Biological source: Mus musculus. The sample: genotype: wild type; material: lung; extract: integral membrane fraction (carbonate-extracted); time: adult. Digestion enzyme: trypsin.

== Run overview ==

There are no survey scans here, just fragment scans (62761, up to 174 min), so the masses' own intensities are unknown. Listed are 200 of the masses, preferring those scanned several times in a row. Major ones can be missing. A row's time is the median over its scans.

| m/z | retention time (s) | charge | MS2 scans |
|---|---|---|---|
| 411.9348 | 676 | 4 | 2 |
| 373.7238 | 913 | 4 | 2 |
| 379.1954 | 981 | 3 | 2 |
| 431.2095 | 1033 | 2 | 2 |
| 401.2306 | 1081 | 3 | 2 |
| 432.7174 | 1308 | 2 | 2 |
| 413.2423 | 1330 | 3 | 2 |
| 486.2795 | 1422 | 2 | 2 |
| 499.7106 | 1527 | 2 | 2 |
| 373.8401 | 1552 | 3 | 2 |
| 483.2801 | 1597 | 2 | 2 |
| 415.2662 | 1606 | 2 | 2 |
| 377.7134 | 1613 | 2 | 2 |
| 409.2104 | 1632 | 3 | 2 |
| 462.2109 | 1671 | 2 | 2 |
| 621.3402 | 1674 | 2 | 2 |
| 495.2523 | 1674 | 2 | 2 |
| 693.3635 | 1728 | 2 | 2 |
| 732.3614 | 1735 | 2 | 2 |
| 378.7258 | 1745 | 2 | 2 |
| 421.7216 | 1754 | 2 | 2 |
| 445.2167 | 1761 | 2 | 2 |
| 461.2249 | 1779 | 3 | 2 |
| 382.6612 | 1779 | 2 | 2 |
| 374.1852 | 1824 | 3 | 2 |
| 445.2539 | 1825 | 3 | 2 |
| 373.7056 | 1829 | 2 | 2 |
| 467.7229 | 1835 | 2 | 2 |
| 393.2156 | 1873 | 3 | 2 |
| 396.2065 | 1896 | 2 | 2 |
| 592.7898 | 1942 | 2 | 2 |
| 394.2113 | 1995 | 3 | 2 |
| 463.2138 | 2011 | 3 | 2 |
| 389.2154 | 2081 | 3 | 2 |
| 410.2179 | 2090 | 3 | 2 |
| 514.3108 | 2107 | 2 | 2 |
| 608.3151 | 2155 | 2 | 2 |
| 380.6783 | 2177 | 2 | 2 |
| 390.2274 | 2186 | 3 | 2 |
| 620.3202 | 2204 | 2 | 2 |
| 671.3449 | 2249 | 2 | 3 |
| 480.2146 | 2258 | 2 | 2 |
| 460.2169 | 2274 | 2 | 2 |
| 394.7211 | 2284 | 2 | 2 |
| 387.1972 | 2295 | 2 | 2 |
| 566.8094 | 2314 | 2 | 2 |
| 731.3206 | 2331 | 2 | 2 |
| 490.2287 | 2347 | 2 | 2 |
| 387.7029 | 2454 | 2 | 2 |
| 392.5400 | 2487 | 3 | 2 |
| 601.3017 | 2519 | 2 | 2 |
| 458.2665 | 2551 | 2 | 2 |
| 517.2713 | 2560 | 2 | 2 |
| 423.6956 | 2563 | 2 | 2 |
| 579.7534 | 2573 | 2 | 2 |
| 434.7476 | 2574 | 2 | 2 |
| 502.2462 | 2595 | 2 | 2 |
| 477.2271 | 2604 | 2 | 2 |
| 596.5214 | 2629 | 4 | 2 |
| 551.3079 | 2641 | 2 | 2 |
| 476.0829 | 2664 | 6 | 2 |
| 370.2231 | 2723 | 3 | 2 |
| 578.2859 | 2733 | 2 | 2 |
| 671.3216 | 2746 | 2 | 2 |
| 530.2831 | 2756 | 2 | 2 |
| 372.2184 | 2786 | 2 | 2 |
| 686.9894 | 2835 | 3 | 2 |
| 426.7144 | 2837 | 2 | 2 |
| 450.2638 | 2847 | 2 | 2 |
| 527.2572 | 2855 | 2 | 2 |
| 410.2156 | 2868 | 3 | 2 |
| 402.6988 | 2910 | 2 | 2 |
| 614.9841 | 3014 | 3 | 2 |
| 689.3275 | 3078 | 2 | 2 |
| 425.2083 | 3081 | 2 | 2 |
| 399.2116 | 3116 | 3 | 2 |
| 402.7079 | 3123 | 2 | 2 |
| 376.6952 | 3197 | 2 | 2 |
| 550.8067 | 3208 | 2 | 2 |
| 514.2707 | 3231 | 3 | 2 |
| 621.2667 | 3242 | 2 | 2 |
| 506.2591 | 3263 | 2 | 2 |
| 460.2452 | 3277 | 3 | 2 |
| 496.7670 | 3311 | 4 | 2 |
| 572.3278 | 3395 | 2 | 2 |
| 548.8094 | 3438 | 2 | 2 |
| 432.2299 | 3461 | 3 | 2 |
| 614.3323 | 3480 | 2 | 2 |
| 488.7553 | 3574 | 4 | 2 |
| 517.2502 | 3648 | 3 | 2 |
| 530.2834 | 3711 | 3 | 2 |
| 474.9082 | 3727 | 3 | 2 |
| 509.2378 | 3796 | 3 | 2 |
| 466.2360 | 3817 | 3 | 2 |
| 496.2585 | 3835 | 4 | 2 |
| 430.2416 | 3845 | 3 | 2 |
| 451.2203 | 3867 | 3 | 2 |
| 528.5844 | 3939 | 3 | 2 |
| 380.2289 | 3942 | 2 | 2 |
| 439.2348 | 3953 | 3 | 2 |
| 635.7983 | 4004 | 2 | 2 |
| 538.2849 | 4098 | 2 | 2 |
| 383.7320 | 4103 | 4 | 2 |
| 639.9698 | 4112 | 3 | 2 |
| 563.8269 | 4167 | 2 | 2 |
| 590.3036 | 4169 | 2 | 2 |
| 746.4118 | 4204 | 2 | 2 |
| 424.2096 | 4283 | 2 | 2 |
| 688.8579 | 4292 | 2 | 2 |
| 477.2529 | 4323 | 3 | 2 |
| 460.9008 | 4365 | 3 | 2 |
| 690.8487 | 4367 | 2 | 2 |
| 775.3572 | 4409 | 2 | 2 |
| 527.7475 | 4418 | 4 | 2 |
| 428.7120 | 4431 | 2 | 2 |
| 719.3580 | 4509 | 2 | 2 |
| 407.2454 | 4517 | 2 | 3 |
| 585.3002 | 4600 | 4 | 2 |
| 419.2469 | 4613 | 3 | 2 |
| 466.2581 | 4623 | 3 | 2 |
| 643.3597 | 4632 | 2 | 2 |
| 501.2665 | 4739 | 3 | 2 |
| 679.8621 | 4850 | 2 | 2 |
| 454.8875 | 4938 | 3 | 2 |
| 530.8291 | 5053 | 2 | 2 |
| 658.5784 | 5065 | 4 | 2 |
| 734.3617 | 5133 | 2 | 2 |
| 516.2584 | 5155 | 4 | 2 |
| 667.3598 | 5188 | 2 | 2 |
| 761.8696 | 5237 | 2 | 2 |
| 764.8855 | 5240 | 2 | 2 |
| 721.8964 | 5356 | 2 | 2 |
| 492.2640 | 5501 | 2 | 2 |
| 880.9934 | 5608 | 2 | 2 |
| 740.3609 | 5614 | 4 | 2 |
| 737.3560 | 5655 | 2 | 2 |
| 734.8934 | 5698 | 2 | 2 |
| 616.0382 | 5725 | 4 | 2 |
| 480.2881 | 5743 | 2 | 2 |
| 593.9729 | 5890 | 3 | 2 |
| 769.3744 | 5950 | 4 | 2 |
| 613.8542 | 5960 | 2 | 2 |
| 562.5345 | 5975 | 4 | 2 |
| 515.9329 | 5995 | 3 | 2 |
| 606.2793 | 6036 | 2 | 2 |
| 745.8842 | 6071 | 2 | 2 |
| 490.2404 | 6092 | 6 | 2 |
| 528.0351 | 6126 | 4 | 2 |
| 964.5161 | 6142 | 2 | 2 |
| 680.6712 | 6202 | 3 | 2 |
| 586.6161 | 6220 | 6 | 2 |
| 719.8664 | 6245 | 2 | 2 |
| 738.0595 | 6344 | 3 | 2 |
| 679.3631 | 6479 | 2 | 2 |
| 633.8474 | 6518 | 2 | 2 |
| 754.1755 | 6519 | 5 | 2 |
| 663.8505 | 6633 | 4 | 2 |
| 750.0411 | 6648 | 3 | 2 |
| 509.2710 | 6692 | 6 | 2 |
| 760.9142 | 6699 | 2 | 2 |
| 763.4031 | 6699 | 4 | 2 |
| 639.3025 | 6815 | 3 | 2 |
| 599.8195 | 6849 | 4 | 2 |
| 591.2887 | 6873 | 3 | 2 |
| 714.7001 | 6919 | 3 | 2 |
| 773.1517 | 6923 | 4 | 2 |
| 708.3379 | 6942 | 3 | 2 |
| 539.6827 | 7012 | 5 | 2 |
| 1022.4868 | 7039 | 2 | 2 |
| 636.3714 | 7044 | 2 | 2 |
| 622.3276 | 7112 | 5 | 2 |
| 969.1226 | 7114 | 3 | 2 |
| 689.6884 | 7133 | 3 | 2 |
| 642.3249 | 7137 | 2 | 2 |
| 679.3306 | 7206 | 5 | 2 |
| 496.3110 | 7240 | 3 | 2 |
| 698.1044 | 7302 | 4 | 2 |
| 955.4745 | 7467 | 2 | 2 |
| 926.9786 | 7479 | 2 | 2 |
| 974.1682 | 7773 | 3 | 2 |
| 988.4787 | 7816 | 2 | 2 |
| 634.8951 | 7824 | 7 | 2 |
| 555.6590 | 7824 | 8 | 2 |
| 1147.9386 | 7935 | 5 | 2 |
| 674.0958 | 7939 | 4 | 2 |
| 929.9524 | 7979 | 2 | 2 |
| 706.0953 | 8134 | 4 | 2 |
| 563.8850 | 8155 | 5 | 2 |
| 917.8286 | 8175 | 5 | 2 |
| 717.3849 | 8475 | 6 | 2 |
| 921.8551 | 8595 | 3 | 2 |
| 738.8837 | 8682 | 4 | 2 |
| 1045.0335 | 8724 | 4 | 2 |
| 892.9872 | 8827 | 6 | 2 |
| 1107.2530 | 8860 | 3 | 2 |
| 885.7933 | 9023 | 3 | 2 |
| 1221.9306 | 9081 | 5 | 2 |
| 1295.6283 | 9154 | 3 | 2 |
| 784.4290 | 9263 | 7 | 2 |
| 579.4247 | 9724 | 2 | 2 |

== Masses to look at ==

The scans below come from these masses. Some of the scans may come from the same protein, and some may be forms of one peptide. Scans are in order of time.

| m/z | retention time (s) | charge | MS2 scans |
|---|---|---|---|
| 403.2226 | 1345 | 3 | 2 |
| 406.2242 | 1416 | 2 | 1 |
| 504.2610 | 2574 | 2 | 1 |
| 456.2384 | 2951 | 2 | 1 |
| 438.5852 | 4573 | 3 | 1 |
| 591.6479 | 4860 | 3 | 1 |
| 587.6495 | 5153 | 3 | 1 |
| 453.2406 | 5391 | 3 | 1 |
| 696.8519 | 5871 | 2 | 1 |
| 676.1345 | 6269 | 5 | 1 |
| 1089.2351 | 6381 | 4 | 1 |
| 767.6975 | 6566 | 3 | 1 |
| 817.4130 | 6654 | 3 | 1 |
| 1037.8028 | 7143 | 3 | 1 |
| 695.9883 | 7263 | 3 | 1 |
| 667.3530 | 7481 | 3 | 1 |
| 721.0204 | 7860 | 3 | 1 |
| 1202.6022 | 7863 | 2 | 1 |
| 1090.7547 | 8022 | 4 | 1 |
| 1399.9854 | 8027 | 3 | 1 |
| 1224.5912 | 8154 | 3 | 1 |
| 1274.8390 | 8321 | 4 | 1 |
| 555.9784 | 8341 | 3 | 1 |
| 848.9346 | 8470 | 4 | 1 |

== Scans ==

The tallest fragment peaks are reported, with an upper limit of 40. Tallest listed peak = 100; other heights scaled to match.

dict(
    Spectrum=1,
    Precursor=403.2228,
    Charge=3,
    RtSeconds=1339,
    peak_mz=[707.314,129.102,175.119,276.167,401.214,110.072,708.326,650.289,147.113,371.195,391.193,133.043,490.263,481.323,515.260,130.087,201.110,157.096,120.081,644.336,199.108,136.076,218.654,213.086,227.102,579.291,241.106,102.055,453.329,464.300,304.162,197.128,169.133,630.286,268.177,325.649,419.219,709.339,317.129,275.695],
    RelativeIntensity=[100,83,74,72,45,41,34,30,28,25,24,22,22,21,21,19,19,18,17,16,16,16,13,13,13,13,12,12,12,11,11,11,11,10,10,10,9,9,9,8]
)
Annotation:
| m/z | ion |
|---|---|
| 175.119 | y1 |
| 304.162 | y2 |
| 401.214 | y3 |
| 201.110 | y3++ |
| 515.260 | y4 |
| 630.286 | y5 |
| 481.323 | b4 |
| 709.339 | y6-H2O |
| 268.177 | b2-NH3 |
| 464.300 | b4-NH3 |
| 453.329 | a4 |
| 102.055 | immonium E |
Interpretation: KRPVPDNPER (confident, 99%)
From: Erythroid membrane-associated protein (Ermap, Q9JLN5)
Probable co-eluting peptide: VGC[Carbamidomethyl]VDTR [z=2] - b2 157.096, y2 276.167, b3 317.129, y3 391.193, y4 490.263, y5 650.289, y6 707.314

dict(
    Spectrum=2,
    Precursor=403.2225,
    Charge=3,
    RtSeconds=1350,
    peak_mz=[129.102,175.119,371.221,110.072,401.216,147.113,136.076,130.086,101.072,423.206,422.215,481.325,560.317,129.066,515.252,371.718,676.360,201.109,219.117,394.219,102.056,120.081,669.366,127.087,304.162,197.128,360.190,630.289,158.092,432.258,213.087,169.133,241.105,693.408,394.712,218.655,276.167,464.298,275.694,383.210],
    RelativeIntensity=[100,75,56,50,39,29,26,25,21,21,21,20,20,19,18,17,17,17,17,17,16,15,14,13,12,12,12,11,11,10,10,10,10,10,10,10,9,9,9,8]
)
The same precursor as scan 1 and at about the same time. Recurring here: that scan's b4, y1, y2, y3, y3++, y4 and y5.
Annotation:
| m/z | ion |
|---|---|
| 175.119 | y1 |
| 304.162 | y2 |
| 401.216 | y3 |
| 201.109 | y3++ |
| 515.252 | y4 |
| 630.289 | y5 |
| 481.325 | b4 |
| 693.408 | b6 |
| 158.092 | y1-NH3 |
| 383.210 | y3-H2O |
| 464.298 | b4-NH3 |
| 102.056 | immonium E |
Interpretation: KRPVPDNPER (confident, 99%)
From: Erythroid membrane-associated protein (Ermap, Q9JLN5)

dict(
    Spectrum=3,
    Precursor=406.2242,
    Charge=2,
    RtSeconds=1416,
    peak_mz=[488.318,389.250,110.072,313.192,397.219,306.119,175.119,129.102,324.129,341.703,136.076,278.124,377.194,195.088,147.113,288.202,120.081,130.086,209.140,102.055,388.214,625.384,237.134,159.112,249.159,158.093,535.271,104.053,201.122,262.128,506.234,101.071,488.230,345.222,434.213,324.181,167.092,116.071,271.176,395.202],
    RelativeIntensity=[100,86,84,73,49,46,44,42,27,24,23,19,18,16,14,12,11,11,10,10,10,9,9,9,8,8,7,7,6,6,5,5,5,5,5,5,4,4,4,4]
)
Annotation:
| m/z | ion |
|---|---|
| 175.119 | y1 |
| 288.202 | y2 |
| 389.250 | y3 |
| 488.318 | y4 |
| 313.192 | y5++ |
| 341.703 | y6++ |
| 324.129 | b3 |
| 158.093 | y1-NH3 |
| 271.176 | y2-NH3 |
| 306.119 | b3-H2O |
| 506.234 | b5-H2O |
| 102.055 | a1 |
| 397.219 | p-H2O++ |
| 167.092 | internal-GH-CO |
| 195.088 | internal-GH |
| 201.122 | internal-VT |
| 209.140 | internal-HV-CO |
| 237.134 | internal-HV |
| 395.202 | internal-GHVT |
| 110.072 | immonium H |
Interpretation: EGHVTLR (confident, 99%)
From: Laminin subunit alpha-5 (Lama5, Q61001)

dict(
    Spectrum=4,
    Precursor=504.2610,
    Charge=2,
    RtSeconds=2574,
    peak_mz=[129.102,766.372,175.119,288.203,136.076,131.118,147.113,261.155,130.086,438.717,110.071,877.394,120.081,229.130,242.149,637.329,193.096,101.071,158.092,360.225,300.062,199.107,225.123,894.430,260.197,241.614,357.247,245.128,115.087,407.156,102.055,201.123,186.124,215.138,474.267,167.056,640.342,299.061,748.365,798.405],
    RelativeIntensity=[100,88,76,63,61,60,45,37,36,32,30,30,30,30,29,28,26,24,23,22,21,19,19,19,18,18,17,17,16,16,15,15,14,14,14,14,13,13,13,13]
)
Annotation:
| m/z | ion |
|---|---|
| 147.113 | y1 |
| 261.155 | y3 |
| 360.225 | y4 |
| 474.267 | y5 |
| 637.329 | y6 |
| 766.372 | y7 |
| 894.430 | y8 |
| 242.149 | b2 |
| 129.102 | y1-H2O |
| 130.086 | y1-NH3 |
| 186.124 | y2-H2O |
| 748.365 | y7-H2O |
| 438.717 | y8-H2O++ |
| 225.123 | b2-NH3 |
| 407.156 | internal-EYN |
| 101.071 | immonium Q |
| 102.055 | immonium E |
| 136.076 | immonium Y |
Interpretation: LQEYNVGGK (confident, 99%)
From: Large proline-rich protein BAG6 (Bag6, Q9Z1R2)

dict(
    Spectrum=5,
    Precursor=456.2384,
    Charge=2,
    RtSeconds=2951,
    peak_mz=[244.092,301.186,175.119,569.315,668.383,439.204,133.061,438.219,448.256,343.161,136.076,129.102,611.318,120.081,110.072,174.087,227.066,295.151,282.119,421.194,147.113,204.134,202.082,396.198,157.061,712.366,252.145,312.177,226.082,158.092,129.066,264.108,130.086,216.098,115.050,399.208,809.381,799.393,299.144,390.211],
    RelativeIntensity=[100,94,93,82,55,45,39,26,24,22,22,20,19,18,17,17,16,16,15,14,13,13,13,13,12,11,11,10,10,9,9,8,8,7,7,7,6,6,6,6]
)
Annotation:
| m/z | ion |
|---|---|
| 175.119 | y1 |
| 312.177 | y2 |
| 569.315 | y5 |
| 668.383 | y6 |
| 157.061 | b1 |
| 244.092 | b2 |
| 343.161 | b3 |
| 158.092 | y1-NH3 |
| 295.151 | y2-NH3 |
| 226.082 | b2-H2O |
| 227.066 | b2-NH3 |
| 129.066 | a1 |
| 216.098 | a2 |
| 110.072 | immonium H |
Interpretation: [Formyl]-QSVSGLHR (fairly confident, 85%); or something else (doubtful, 15%)
From: Leucine-rich repeat-containing protein 47 (Lrrc47, Q505F5)

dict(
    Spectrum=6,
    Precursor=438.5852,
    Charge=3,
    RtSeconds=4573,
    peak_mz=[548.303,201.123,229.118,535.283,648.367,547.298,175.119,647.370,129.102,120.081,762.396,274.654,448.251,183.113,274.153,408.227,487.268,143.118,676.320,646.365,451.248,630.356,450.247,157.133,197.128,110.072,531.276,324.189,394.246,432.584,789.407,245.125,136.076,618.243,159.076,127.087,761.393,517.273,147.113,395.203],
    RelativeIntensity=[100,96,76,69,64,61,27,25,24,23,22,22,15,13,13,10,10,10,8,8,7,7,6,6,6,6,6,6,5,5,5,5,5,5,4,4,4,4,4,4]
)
Annotation:
| m/z | ion |
|---|---|
| 175.119 | y1 |
| 676.320 | y5 |
| 789.407 | y6 |
| 395.203 | y6++ |
| 487.268 | y8++ |
| 324.189 | b3-NH3 |
| 394.246 | b4-H2O |
| 432.584 | p-H2O+++ |
Interpretation: QLVALLKDEER (fairly confident, 90%)
From: Epsin-2 (Epn2, Q8CHU3)

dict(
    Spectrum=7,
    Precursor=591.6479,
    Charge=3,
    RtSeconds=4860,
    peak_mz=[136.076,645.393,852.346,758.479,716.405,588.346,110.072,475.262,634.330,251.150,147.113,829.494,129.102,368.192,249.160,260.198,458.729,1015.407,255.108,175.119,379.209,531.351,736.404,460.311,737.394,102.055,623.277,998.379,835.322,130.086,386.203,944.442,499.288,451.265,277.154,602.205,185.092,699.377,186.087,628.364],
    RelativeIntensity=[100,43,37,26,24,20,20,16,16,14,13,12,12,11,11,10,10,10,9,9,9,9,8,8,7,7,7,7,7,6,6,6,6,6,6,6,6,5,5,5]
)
Annotation:
| m/z | ion |
|---|---|
| 175.119 | y1 |
| 475.262 | y4 |
| 588.346 | y5 |
| 716.405 | y6 |
| 829.494 | y7 |
| 944.442 | b8 |
| 699.377 | y6-NH3 |
| 102.055 | immonium E |
| 110.072 | immonium H |
| 136.076 | immonium Y |
Interpretation: DAHKESYILQISNVR (fairly confident, 90%)
From: Erythroid membrane-associated protein (Ermap, Q9JLN5)
Probable co-eluting peptide: LHQEDNDYINASLIK [z=3] - y1 147.113, b2 251.150, y2 260.198, b3 379.209, y4 460.311, y5 531.351, b5 623.277, y6 645.393, y7 758.479, b7 852.346, b8 1015.407

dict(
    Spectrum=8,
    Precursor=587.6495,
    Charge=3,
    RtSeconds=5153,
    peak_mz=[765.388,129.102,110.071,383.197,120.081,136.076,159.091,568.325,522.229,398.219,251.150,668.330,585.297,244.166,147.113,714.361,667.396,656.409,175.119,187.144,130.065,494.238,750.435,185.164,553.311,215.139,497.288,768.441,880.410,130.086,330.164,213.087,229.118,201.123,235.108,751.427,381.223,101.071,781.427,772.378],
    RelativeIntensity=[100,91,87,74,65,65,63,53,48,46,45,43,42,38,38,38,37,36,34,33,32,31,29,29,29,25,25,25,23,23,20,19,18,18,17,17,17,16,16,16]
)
Annotation:
| m/z | ion |
|---|---|
| 147.113 | y1 |
| 244.166 | y2 |
| 381.223 | y3 |
| 553.311 | y5 |
| 668.330 | y6 |
| 765.388 | y7 |
| 383.197 | y7++ |
| 880.410 | y8 |
| 251.150 | b2 |
| 398.219 | b3 |
| 497.288 | b4 |
| 568.325 | b5 |
| 667.396 | b6 |
| 768.441 | b7 |
| 129.102 | y1-H2O |
| 130.086 | y1-NH3 |
| 750.435 | b7-H2O |
| 187.144 | internal-TL-CO |
| 201.123 | internal-VT |
| 213.087 | internal-DP |
| 215.139 | internal-TL |
| 229.118 | internal-LD |
| 330.164 | internal-TLD |
| 522.229 | internal-PDTAH |
| 110.071 | immonium H |
| 120.081 | immonium F |
Interpretation: LHFVAVTLDPDTAHPK (confident, 99%)
From: Erythroid membrane-associated protein (Ermap, Q9JLN5)

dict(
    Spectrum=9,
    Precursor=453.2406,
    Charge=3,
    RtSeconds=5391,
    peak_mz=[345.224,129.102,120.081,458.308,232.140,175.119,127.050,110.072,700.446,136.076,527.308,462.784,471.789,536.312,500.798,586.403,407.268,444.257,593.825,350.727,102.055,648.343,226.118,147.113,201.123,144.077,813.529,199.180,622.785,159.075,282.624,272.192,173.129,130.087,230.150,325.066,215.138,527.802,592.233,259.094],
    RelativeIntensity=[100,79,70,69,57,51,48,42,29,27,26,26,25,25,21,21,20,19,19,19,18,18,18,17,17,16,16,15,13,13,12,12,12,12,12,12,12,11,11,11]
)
Annotation: no ion series assigned
Interpretation: unassigned

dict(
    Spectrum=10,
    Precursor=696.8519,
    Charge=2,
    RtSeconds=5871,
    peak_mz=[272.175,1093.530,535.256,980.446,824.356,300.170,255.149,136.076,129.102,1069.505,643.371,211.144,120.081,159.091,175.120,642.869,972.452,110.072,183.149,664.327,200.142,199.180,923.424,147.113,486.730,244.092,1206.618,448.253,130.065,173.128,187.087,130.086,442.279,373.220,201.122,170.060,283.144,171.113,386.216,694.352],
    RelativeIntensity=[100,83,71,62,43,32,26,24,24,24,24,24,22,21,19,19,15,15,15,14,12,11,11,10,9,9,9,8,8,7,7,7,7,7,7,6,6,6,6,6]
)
Annotation:
| m/z | ion |
|---|---|
| 175.120 | y1 |
| 448.253 | y4 |
| 664.327 | y6 |
| 824.356 | y7 |
| 923.424 | y8 |
| 980.446 | y9 |
| 1093.530 | y10 |
| 1206.618 | y11 |
| 300.170 | b2 |
| 272.175 | a2 |
| 171.113 | internal-LG |
| 159.091 | immonium W |
Interpretation: WILGVC[Carbamidomethyl]SESVSR (confident, 99%)
From: Erythroid membrane-associated protein (Ermap, Q9JLN5)

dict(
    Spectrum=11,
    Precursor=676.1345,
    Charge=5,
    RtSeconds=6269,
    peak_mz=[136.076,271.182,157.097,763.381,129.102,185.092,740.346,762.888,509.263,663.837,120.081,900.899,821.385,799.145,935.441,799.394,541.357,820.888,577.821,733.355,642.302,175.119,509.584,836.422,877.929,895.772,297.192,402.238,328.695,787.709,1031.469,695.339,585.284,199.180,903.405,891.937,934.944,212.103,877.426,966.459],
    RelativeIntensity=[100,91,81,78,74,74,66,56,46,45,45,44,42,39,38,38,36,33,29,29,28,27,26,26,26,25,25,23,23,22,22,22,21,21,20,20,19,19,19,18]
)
Annotation: no ion series assigned
Interpretation: none found

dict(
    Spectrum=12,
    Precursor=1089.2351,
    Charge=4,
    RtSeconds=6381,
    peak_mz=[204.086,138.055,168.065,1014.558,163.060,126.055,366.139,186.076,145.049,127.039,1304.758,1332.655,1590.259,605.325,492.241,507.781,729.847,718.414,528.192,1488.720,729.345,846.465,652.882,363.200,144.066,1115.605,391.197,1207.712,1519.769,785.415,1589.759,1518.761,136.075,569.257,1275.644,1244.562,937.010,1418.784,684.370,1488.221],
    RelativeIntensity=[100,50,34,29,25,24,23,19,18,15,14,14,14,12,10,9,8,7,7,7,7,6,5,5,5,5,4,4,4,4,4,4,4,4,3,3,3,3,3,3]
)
Annotation:
| m/z | ion |
|---|---|
| 363.200 | y3 |
| 492.241 | y4 |
| 605.325 | y5 |
| 718.414 | y6 |
| 846.465 | y7 |
| 1014.558 | y9 |
| 507.781 | y9++ |
| 1115.605 | y10 |
| 1275.644 | y11 |
| 1332.655 | y12 |
| 1518.761 | y14 |
| 1244.562 | b11 |
| 729.345 | b13++ |
| 138.055 | ox HexNAc fragment |
| 144.066 | ox HexNAc fragment |
| 168.065 | ox HexNAc-2H2O |
| 186.076 | ox HexNAc-H2O |
| 204.086 | ox HexNAc |
| 366.139 | ox HexHexNAc |
| 528.192 | ox Hex2HexNAc |
| 1488.221 | Y0++ |
| 1589.759 | Y1++ |
| 729.847 | b13++ iso1 |
| 1488.720 | Y0++ iso1 |
| 1519.769 | y14 iso1 |
| 1590.259 | Y1++ iso1 |
Interpretation: VFDLHQNM[Oxidation]GSVN[Glycan:HexNAc2Hex6]VSVGC[Carbamidomethyl]TPAQLIETSR (fairly confident, 90%)
From: Laminin subunit alpha-5 (Lama5, Q61001)

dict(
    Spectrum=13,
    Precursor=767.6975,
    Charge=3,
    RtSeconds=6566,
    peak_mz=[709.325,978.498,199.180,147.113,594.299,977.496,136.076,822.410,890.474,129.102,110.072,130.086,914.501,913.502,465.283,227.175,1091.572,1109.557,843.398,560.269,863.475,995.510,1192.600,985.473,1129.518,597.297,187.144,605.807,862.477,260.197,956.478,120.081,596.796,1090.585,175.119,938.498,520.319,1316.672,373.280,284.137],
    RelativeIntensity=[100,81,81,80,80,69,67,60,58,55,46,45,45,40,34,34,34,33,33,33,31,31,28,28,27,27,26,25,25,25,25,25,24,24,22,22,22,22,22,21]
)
Annotation:
| m/z | ion |
|---|---|
| 175.119 | y1 |
| 594.299 | y6 |
| 709.325 | y7 |
| 822.410 | y8 |
| 985.473 | y9 |
| 1129.518 | y11 |
| 560.269 | b6 |
| 843.398 | b8 |
| 956.478 | b9 |
| 120.081 | immonium F |
| 136.076 | immonium Y |
Interpretation: SKATGDPWLTDGSYLDGSGFAR (fairly confident, 90%)
From: Laminin subunit alpha-5 (Lama5, Q61001)
Probable co-eluting peptide: IITHPNFNGNTLDNDIM[Oxidation]LIK [z=3] - y1 147.113, b2 227.175, y2 260.197, y3 373.280, b4 465.283, y4 520.319, y8 977.496, y9 1090.585

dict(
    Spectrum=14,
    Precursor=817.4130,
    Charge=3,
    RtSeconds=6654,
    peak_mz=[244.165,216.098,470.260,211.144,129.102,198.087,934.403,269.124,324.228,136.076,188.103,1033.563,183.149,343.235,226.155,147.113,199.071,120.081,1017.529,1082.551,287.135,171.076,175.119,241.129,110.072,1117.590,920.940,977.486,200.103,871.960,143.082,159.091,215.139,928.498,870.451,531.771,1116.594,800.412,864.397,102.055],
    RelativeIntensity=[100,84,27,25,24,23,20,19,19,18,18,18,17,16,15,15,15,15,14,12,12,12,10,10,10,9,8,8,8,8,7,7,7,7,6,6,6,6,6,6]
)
Annotation:
| m/z | ion |
|---|---|
| 147.113 | y1 |
| 244.165 | y2 |
| 343.235 | y3 |
| 864.397 | y14++ |
| 920.940 | y15++ |
| 977.486 | y16++ |
| 1082.551 | y18++ |
| 216.098 | b2 |
| 287.135 | b3 |
| 129.102 | y1-H2O |
| 226.155 | y2-H2O |
| 870.451 | y8-H3PO4 |
| 871.960 | y15-H3PO4++ |
| 928.498 | y16-H3PO4++ |
| 1033.563 | y18-H3PO4++ |
| 198.087 | b2-H2O |
| 199.071 | b2-NH3 |
| 269.124 | b3-H2O |
| 188.103 | a2 |
| 183.149 | internal-PL-CO |
| 211.144 | internal-PL |
| 324.228 | internal-PLI |
| 102.055 | immonium E |
Interpretation: NTAPLIIC[Carbamidomethyl]TELQKSEES[Phospho]IVPK (tentative, 45%); or NTAPLIIC[Carbamidomethyl]TELQKS[Phospho]EESIVPK (tentative, 40%); or something else (doubtful, 15%)
The site of the modification is ambiguous.
From: Erythroid membrane-associated protein (Ermap, Q9JLN5)

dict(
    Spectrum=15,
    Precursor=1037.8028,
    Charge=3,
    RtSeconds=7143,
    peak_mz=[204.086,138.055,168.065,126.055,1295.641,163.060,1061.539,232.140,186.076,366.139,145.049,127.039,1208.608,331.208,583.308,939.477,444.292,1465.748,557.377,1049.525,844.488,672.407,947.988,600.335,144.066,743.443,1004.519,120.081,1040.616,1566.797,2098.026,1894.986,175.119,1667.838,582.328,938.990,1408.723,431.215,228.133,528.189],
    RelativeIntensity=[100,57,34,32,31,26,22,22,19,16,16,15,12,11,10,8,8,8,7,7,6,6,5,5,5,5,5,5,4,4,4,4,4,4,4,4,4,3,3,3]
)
Annotation:
| m/z | ion |
|---|---|
| 175.119 | y1 |
| 232.140 | y2 |
| 331.208 | y3 |
| 444.292 | y4 |
| 557.377 | y5 |
| 672.407 | y6 |
| 743.443 | y7 |
| 844.488 | y8 |
| 1004.519 | y9 |
| 1061.539 | y10 |
| 1208.608 | y11 |
| 1295.641 | y12 |
| 1408.723 | y13 |
| 1465.748 | y14 |
| 1566.797 | y15 |
| 1667.838 | y16 |
| 228.133 | b2 |
| 600.335 | b6 |
| 582.328 | b6-H2O |
| 583.308 | b6-NH3 |
| 138.055 | ox HexNAc fragment |
| 144.066 | ox HexNAc fragment |
| 168.065 | ox HexNAc-2H2O |
| 186.076 | ox HexNAc-H2O |
| 204.086 | ox HexNAc |
| 366.139 | ox HexHexNAc |
| 528.189 | ox Hex2HexNAc |
| 947.988 | Y0++ |
| 1049.525 | Y1++ |
| 120.081 | immonium F |
Interpretation: LN[Glycan:HexNAc2Hex5]TTGISFGC[Carbamidomethyl]TADLLVGR (fairly confident, 90%)
From: Laminin subunit alpha-5 (Lama5, Q61001)

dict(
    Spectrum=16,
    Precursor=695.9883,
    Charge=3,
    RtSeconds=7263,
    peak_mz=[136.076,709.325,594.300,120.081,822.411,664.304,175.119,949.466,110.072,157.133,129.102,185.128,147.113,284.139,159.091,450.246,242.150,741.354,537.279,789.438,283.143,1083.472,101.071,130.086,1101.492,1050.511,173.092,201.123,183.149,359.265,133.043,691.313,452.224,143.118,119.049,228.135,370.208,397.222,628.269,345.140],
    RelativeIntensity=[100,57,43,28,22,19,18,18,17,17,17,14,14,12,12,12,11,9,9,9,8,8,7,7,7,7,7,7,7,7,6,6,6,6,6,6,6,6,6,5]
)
Relative to scan 13, the neutral mass is about 215.13 Da lighter. Shared peaks include scan 13's y1, y6, y7 and y8. Moved by the same mass: scan 13's b6 to 345.140 (b4 here), b8 to 628.269 (b6 here), b9 to 741.354 (b7 here).
Annotation:
| m/z | ion |
|---|---|
| 175.119 | y1 |
| 450.246 | y4 |
| 537.279 | y5 |
| 594.300 | y6 |
| 709.325 | y7 |
| 822.411 | y8 |
| 173.092 | b2 |
| 345.140 | b4 |
| 628.269 | b6 |
| 741.354 | b7 |
| 1101.492 | b11 |
| 691.313 | y7-H2O |
| 664.304 | y13-H2O++ |
| 1083.472 | b11-H2O |
| 284.139 | internal-PW |
| 397.222 | internal-PWL |
| 120.081 | immonium F |
| 136.076 | immonium Y |
| 159.091 | immonium W |
Interpretation: ATGDPWLTDGSYLDGSGFAR (confident, 99%)
From: Laminin subunit alpha-5 (Lama5, Q61001)

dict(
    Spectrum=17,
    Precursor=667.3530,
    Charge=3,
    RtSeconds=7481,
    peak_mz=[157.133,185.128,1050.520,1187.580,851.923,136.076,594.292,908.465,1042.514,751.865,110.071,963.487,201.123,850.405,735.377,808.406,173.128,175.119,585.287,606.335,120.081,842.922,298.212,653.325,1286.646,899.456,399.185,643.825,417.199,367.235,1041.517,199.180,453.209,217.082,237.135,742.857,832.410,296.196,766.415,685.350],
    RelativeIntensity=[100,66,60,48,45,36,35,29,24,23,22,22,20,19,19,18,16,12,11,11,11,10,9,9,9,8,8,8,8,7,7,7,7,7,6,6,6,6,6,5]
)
Annotation:
| m/z | ion |
|---|---|
| 175.119 | y1 |
| 606.335 | y5 |
| 735.377 | y6 |
| 850.405 | y7 |
| 963.487 | y8 |
| 1050.520 | y9 |
| 1187.580 | y10 |
| 594.292 | y10++ |
| 1286.646 | y11 |
| 643.825 | y11++ |
| 751.865 | y13++ |
| 808.406 | y14++ |
| 851.923 | y15++ |
| 908.465 | y16++ |
| 185.128 | b2 |
| 298.212 | b3 |
| 585.287 | y10-H2O++ |
| 742.857 | y13-H2O++ |
| 842.922 | y15-H2O++ |
| 899.456 | y16-H2O++ |
| 367.235 | b4-H2O |
| 157.133 | a2 |
| 173.128 | internal-LS-CO |
| 201.123 | internal-LS |
| 217.082 | internal-SE |
| 237.135 | internal-VH |
| 417.199 | internal-SLSE |
| 453.209 | internal-SEVH |
| 110.071 | immonium H |
| 120.081 | immonium F |
Interpretation: ALLSLSEVHSLDENGLFR (confident, 99%)
From: Erythroid membrane-associated protein (Ermap, Q9JLN5)

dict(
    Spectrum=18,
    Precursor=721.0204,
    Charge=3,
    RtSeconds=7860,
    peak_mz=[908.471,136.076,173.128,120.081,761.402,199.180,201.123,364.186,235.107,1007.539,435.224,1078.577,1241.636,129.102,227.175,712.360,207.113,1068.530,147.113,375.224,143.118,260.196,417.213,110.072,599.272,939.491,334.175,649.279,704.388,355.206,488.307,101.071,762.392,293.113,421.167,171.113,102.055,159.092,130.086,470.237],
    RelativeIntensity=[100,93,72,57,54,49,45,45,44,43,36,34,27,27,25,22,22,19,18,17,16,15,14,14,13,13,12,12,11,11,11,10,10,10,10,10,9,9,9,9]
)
Annotation:
| m/z | ion |
|---|---|
| 147.113 | y1 |
| 355.206 | y3 |
| 470.237 | y4 |
| 599.272 | y5 |
| 712.360 | y6 |
| 939.491 | y8 |
| 1068.530 | y9 |
| 227.175 | b2 |
| 129.102 | y1-H2O |
| 130.086 | y1-NH3 |
| 201.123 | y2-NH3 |
| 199.180 | a2 |
| 101.071 | immonium Q |
| 102.055 | immonium E |
| 110.072 | immonium H |
| 136.076 | immonium Y |
Interpretation: LLYEQAM[Oxidation]EVENLLEDHAK (fairly confident, 90%)
From: Erythroid membrane-associated protein (Ermap, Q9JLN5)
Probable co-eluting peptide: SIYAVFGSEIDLK [z=2] - y2 260.196, b3 364.186, y3 375.224, b4 435.224, y4 488.307, y7 761.402, y8 908.471, y9 1007.539, y10 1078.577, y11 1241.636

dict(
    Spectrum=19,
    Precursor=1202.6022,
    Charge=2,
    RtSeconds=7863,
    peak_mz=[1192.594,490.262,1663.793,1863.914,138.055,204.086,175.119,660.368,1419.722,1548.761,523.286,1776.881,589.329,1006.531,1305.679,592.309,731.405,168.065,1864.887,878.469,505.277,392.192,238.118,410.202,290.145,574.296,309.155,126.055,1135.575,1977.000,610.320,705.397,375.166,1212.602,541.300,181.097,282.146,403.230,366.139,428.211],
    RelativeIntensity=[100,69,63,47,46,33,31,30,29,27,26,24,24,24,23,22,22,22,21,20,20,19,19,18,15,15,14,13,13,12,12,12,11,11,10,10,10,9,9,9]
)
Annotation:
| m/z | ion |
|---|---|
| 175.119 | y1 |
| 290.145 | y2 |
| 403.230 | y3 |
| 490.262 | y4 |
| 589.329 | y5 |
| 660.368 | y6 |
| 731.405 | y7 |
| 878.469 | y8 |
| 1006.531 | y9 |
| 1135.575 | y10 |
| 1192.594 | y11 |
| 1305.679 | y12 |
| 1419.722 | y13 |
| 1548.761 | y14 |
| 1663.793 | y15 |
| 1776.881 | y16 |
| 1863.914 | y17 |
| 1977.000 | y18 |
| 428.211 | b5 |
| 541.300 | b6 |
| 1212.602 | b12 |
| 309.155 | b4-H2O |
| 410.202 | b5-H2O |
| 523.286 | b6-H2O |
| 610.320 | b7-H2O |
Interpretation: AGPTTLSIDENIGEQFAAVSIDR (confident, 99%)
From: Laminin subunit alpha-5 (Lama5, Q61001)

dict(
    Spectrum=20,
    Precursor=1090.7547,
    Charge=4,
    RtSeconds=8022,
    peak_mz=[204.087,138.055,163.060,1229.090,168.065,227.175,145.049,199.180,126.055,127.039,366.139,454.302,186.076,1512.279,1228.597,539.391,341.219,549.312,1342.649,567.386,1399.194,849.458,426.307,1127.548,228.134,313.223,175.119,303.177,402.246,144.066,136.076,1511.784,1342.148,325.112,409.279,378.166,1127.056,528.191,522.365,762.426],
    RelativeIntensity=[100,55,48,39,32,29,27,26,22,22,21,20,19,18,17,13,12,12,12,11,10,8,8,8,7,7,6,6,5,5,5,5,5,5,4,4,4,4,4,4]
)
Annotation: no ion series assigned
Interpretation: not identified

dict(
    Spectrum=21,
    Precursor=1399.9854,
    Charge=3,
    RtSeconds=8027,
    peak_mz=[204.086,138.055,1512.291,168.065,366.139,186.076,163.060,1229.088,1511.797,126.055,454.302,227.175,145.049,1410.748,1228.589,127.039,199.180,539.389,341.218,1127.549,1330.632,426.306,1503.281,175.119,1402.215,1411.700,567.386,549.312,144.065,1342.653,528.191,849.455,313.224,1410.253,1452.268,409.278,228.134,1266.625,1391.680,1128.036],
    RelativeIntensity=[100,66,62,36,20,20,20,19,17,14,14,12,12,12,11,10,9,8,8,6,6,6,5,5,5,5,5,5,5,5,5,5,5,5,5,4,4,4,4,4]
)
Annotation: no ion series assigned
Interpretation: none found

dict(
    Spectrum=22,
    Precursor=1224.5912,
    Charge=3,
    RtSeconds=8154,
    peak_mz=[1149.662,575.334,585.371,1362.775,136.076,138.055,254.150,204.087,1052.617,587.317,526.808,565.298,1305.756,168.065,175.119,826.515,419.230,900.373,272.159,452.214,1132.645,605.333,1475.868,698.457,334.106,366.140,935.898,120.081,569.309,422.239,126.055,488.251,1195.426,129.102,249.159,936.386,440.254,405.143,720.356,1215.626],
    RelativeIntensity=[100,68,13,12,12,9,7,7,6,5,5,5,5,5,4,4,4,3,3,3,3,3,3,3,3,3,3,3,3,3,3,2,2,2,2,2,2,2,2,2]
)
Annotation:
| m/z | ion |
|---|---|
| 175.119 | y1 |
| 585.371 | y5 |
| 698.457 | y6 |
| 826.515 | y7 |
| 1052.617 | y9 |
| 526.808 | y9++ |
| 1149.662 | y10 |
| 575.334 | y10++ |
| 1305.756 | y12 |
| 1362.775 | y13 |
| 1475.868 | y14 |
| 272.159 | b3 |
| 419.230 | b4 |
| 605.333 | b6 |
| 720.356 | b7 |
| 1132.645 | y10-NH3 |
| 1215.626 | y22-H2O++ |
| 254.150 | b3-H2O |
| 488.251 | b5-H2O |
| 587.317 | b6-H2O |
| 334.106 | internal-M[Oxidation]AD |
| 405.143 | internal-M[Oxidation]ADA |
| 452.214 | internal-PPEQ |
| 565.298 | internal-PPEQL |
| 120.081 | immonium F |
| 136.076 | immonium Y |
Interpretation: ATVFSVDQDNM[Oxidation]LEM[Oxidation]ADAYYLGGVPPEQLPLSLR (fairly confident, 90%)
From: Laminin subunit alpha-5 (Lama5, Q61001)

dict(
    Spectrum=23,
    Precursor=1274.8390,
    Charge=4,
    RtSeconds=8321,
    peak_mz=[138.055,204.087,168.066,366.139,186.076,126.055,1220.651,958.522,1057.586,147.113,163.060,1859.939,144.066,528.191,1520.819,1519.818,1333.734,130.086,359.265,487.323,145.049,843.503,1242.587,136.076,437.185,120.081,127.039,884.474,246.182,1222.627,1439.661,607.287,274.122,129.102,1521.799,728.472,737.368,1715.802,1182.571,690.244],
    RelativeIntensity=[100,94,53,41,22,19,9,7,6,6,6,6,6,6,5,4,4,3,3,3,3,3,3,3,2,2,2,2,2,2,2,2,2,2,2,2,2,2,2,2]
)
Annotation: no ion series assigned
Interpretation: unidentified

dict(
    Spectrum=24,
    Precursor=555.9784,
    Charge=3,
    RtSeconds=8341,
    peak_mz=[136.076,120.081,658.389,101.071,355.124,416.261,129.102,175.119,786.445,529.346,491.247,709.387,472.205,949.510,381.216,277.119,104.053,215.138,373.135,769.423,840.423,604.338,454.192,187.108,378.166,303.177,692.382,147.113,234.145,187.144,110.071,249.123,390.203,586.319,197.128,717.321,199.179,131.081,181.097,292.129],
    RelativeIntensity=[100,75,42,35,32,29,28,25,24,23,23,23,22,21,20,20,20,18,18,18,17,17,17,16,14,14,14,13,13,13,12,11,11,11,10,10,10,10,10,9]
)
Annotation:
| m/z | ion |
|---|---|
| 175.119 | y1 |
| 303.177 | y2 |
| 416.261 | y3 |
| 529.346 | y4 |
| 658.389 | y5 |
| 786.445 | y6 |
| 949.510 | y7 |
| 215.138 | b2 |
| 491.247 | b4 |
| 604.338 | b5 |
| 769.423 | y6-NH3 |
| 197.128 | b2-H2O |
| 586.319 | b5-H2O |
| 187.144 | a2 |
| 249.123 | internal-TF |
| 277.119 | internal-FE |
| 292.129 | internal-YQ |
| 378.166 | internal-TFE |
| 390.203 | internal-FEL |
| 101.071 | immonium Q |
| 120.081 | immonium F |
| 136.076 | immonium Y |
Interpretation: ITFELIYQELLQR (confident, 99%)
From: Inter alpha-trypsin inhibitor, heavy chain 4 (Itih4, A6X935)

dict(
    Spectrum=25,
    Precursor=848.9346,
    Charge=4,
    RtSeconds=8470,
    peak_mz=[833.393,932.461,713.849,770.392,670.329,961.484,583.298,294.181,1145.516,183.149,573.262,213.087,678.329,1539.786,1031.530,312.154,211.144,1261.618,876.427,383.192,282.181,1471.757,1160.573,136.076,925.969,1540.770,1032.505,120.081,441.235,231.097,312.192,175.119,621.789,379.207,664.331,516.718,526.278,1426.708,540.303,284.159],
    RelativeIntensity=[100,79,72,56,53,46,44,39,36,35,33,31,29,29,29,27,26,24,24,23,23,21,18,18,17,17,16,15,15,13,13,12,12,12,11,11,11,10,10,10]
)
Annotation:
| m/z | ion |
|---|---|
| 175.119 | y1 |
| 379.207 | y3 |
| 526.278 | y4 |
| 583.298 | y5 |
| 670.329 | y6 |
| 833.393 | y7 |
| 932.461 | y8 |
| 1031.530 | y9 |
| 1160.573 | y10 |
| 1261.618 | y11 |
| 1471.757 | y13 |
| 516.718 | b9++ |
| 1145.516 | b10 |
| 573.262 | b10++ |
| 621.789 | b11++ |
| 678.329 | b12++ |
| 713.849 | b13++ |
| 1539.786 | b14 |
| 770.392 | b14++ |
| 876.427 | b16++ |
| 925.969 | b17++ |
| 961.484 | b18++ |
| 183.149 | internal-LP-CO |
| 211.144 | internal-LP |
| 213.087 | internal-PD |
| 231.097 | internal-TE |
| 282.181 | internal-PLA |
| 294.181 | internal-PIT-H2O |
| 312.154 | internal-PDV |
| 312.192 | internal-PIT |
| 383.192 | internal-PDVA |
| 441.235 | internal-PITE |
| 540.303 | internal-PITEV |
| 120.081 | immonium F |
| 136.076 | immonium Y |
Interpretation: TM[Oxidation]TFHGHGFLPLALPDVAPITEVVYSGFGFR (confident, 99%)
From: Laminin subunit alpha-5 (Lama5, Q61001)

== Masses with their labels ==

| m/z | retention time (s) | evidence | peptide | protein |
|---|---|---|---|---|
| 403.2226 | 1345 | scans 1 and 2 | KRPVPDNPER | Ermap |
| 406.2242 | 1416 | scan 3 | EGHVTLR | Lama5 |
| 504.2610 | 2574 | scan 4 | LQEYNVGGK | Bag6 |
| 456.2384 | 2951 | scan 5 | [Formyl]-QSVSGLHR | Lrrc47 |
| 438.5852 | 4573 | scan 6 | QLVALLKDEER | Epn2 |
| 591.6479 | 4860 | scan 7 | DAHKESYILQISNVR | Ermap |
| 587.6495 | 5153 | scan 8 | LHFVAVTLDPDTAHPK | Ermap |
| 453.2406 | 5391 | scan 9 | unknown | - |
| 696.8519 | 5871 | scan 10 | WILGVC[Carbamidomethyl]SESVSR | Ermap |
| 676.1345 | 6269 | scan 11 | unknown | - |
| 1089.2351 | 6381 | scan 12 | VFDLHQNM[Oxidation]GSVN[Glycan:HexNAc2Hex6]VSVGC[Carbamidomethyl]TPAQLIETSR | Lama5 |
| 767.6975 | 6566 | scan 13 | SKATGDPWLTDGSYLDGSGFAR | Lama5 |
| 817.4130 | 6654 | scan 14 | NTAPLIIC[Carbamidomethyl]TELQKSEES[Phospho]IVPK (site uncertain) | Ermap |
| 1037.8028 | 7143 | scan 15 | LN[Glycan:HexNAc2Hex5]TTGISFGC[Carbamidomethyl]TADLLVGR | Lama5 |
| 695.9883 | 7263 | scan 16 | ATGDPWLTDGSYLDGSGFAR | Lama5 |
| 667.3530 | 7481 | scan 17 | ALLSLSEVHSLDENGLFR | Ermap |
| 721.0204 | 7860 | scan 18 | LLYEQAM[Oxidation]EVENLLEDHAK | Ermap |
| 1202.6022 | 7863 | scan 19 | AGPTTLSIDENIGEQFAAVSIDR | Lama5 |
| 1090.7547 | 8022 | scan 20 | unknown | - |
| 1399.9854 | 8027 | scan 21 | unknown | - |
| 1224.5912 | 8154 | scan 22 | ATVFSVDQDNM[Oxidation]LEM[Oxidation]ADAYYLGGVPPEQLPLSLR | Lama5 |
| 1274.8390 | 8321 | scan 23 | unknown | - |
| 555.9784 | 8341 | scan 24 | ITFELIYQELLQR | Itih4 |
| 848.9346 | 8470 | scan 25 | TM[Oxidation]TFHGHGFLPLALPDVAPITEVVYSGFGFR | Lama5 |

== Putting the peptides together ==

- Scans 1, 2, 7, 8, 10, 14, 17 and 18: 7 peptides of Erythroid membrane-associated protein (Ermap, Q9JLN5). These scans cover residues 100-114, 183-200, 277-294, 326-341, 357-366, 396-407 and 496-516 of its 566 residues.
- Scans 3, 12, 13, 15, 16, 19, 22 and 25: 8 peptides of Laminin subunit alpha-5 (Lama5, Q61001). These scans cover residues 2817-2839, 2936-2957, 3050-3082, 3110-3158, 3182-3188 and 3280-3306 of its 3718 residues.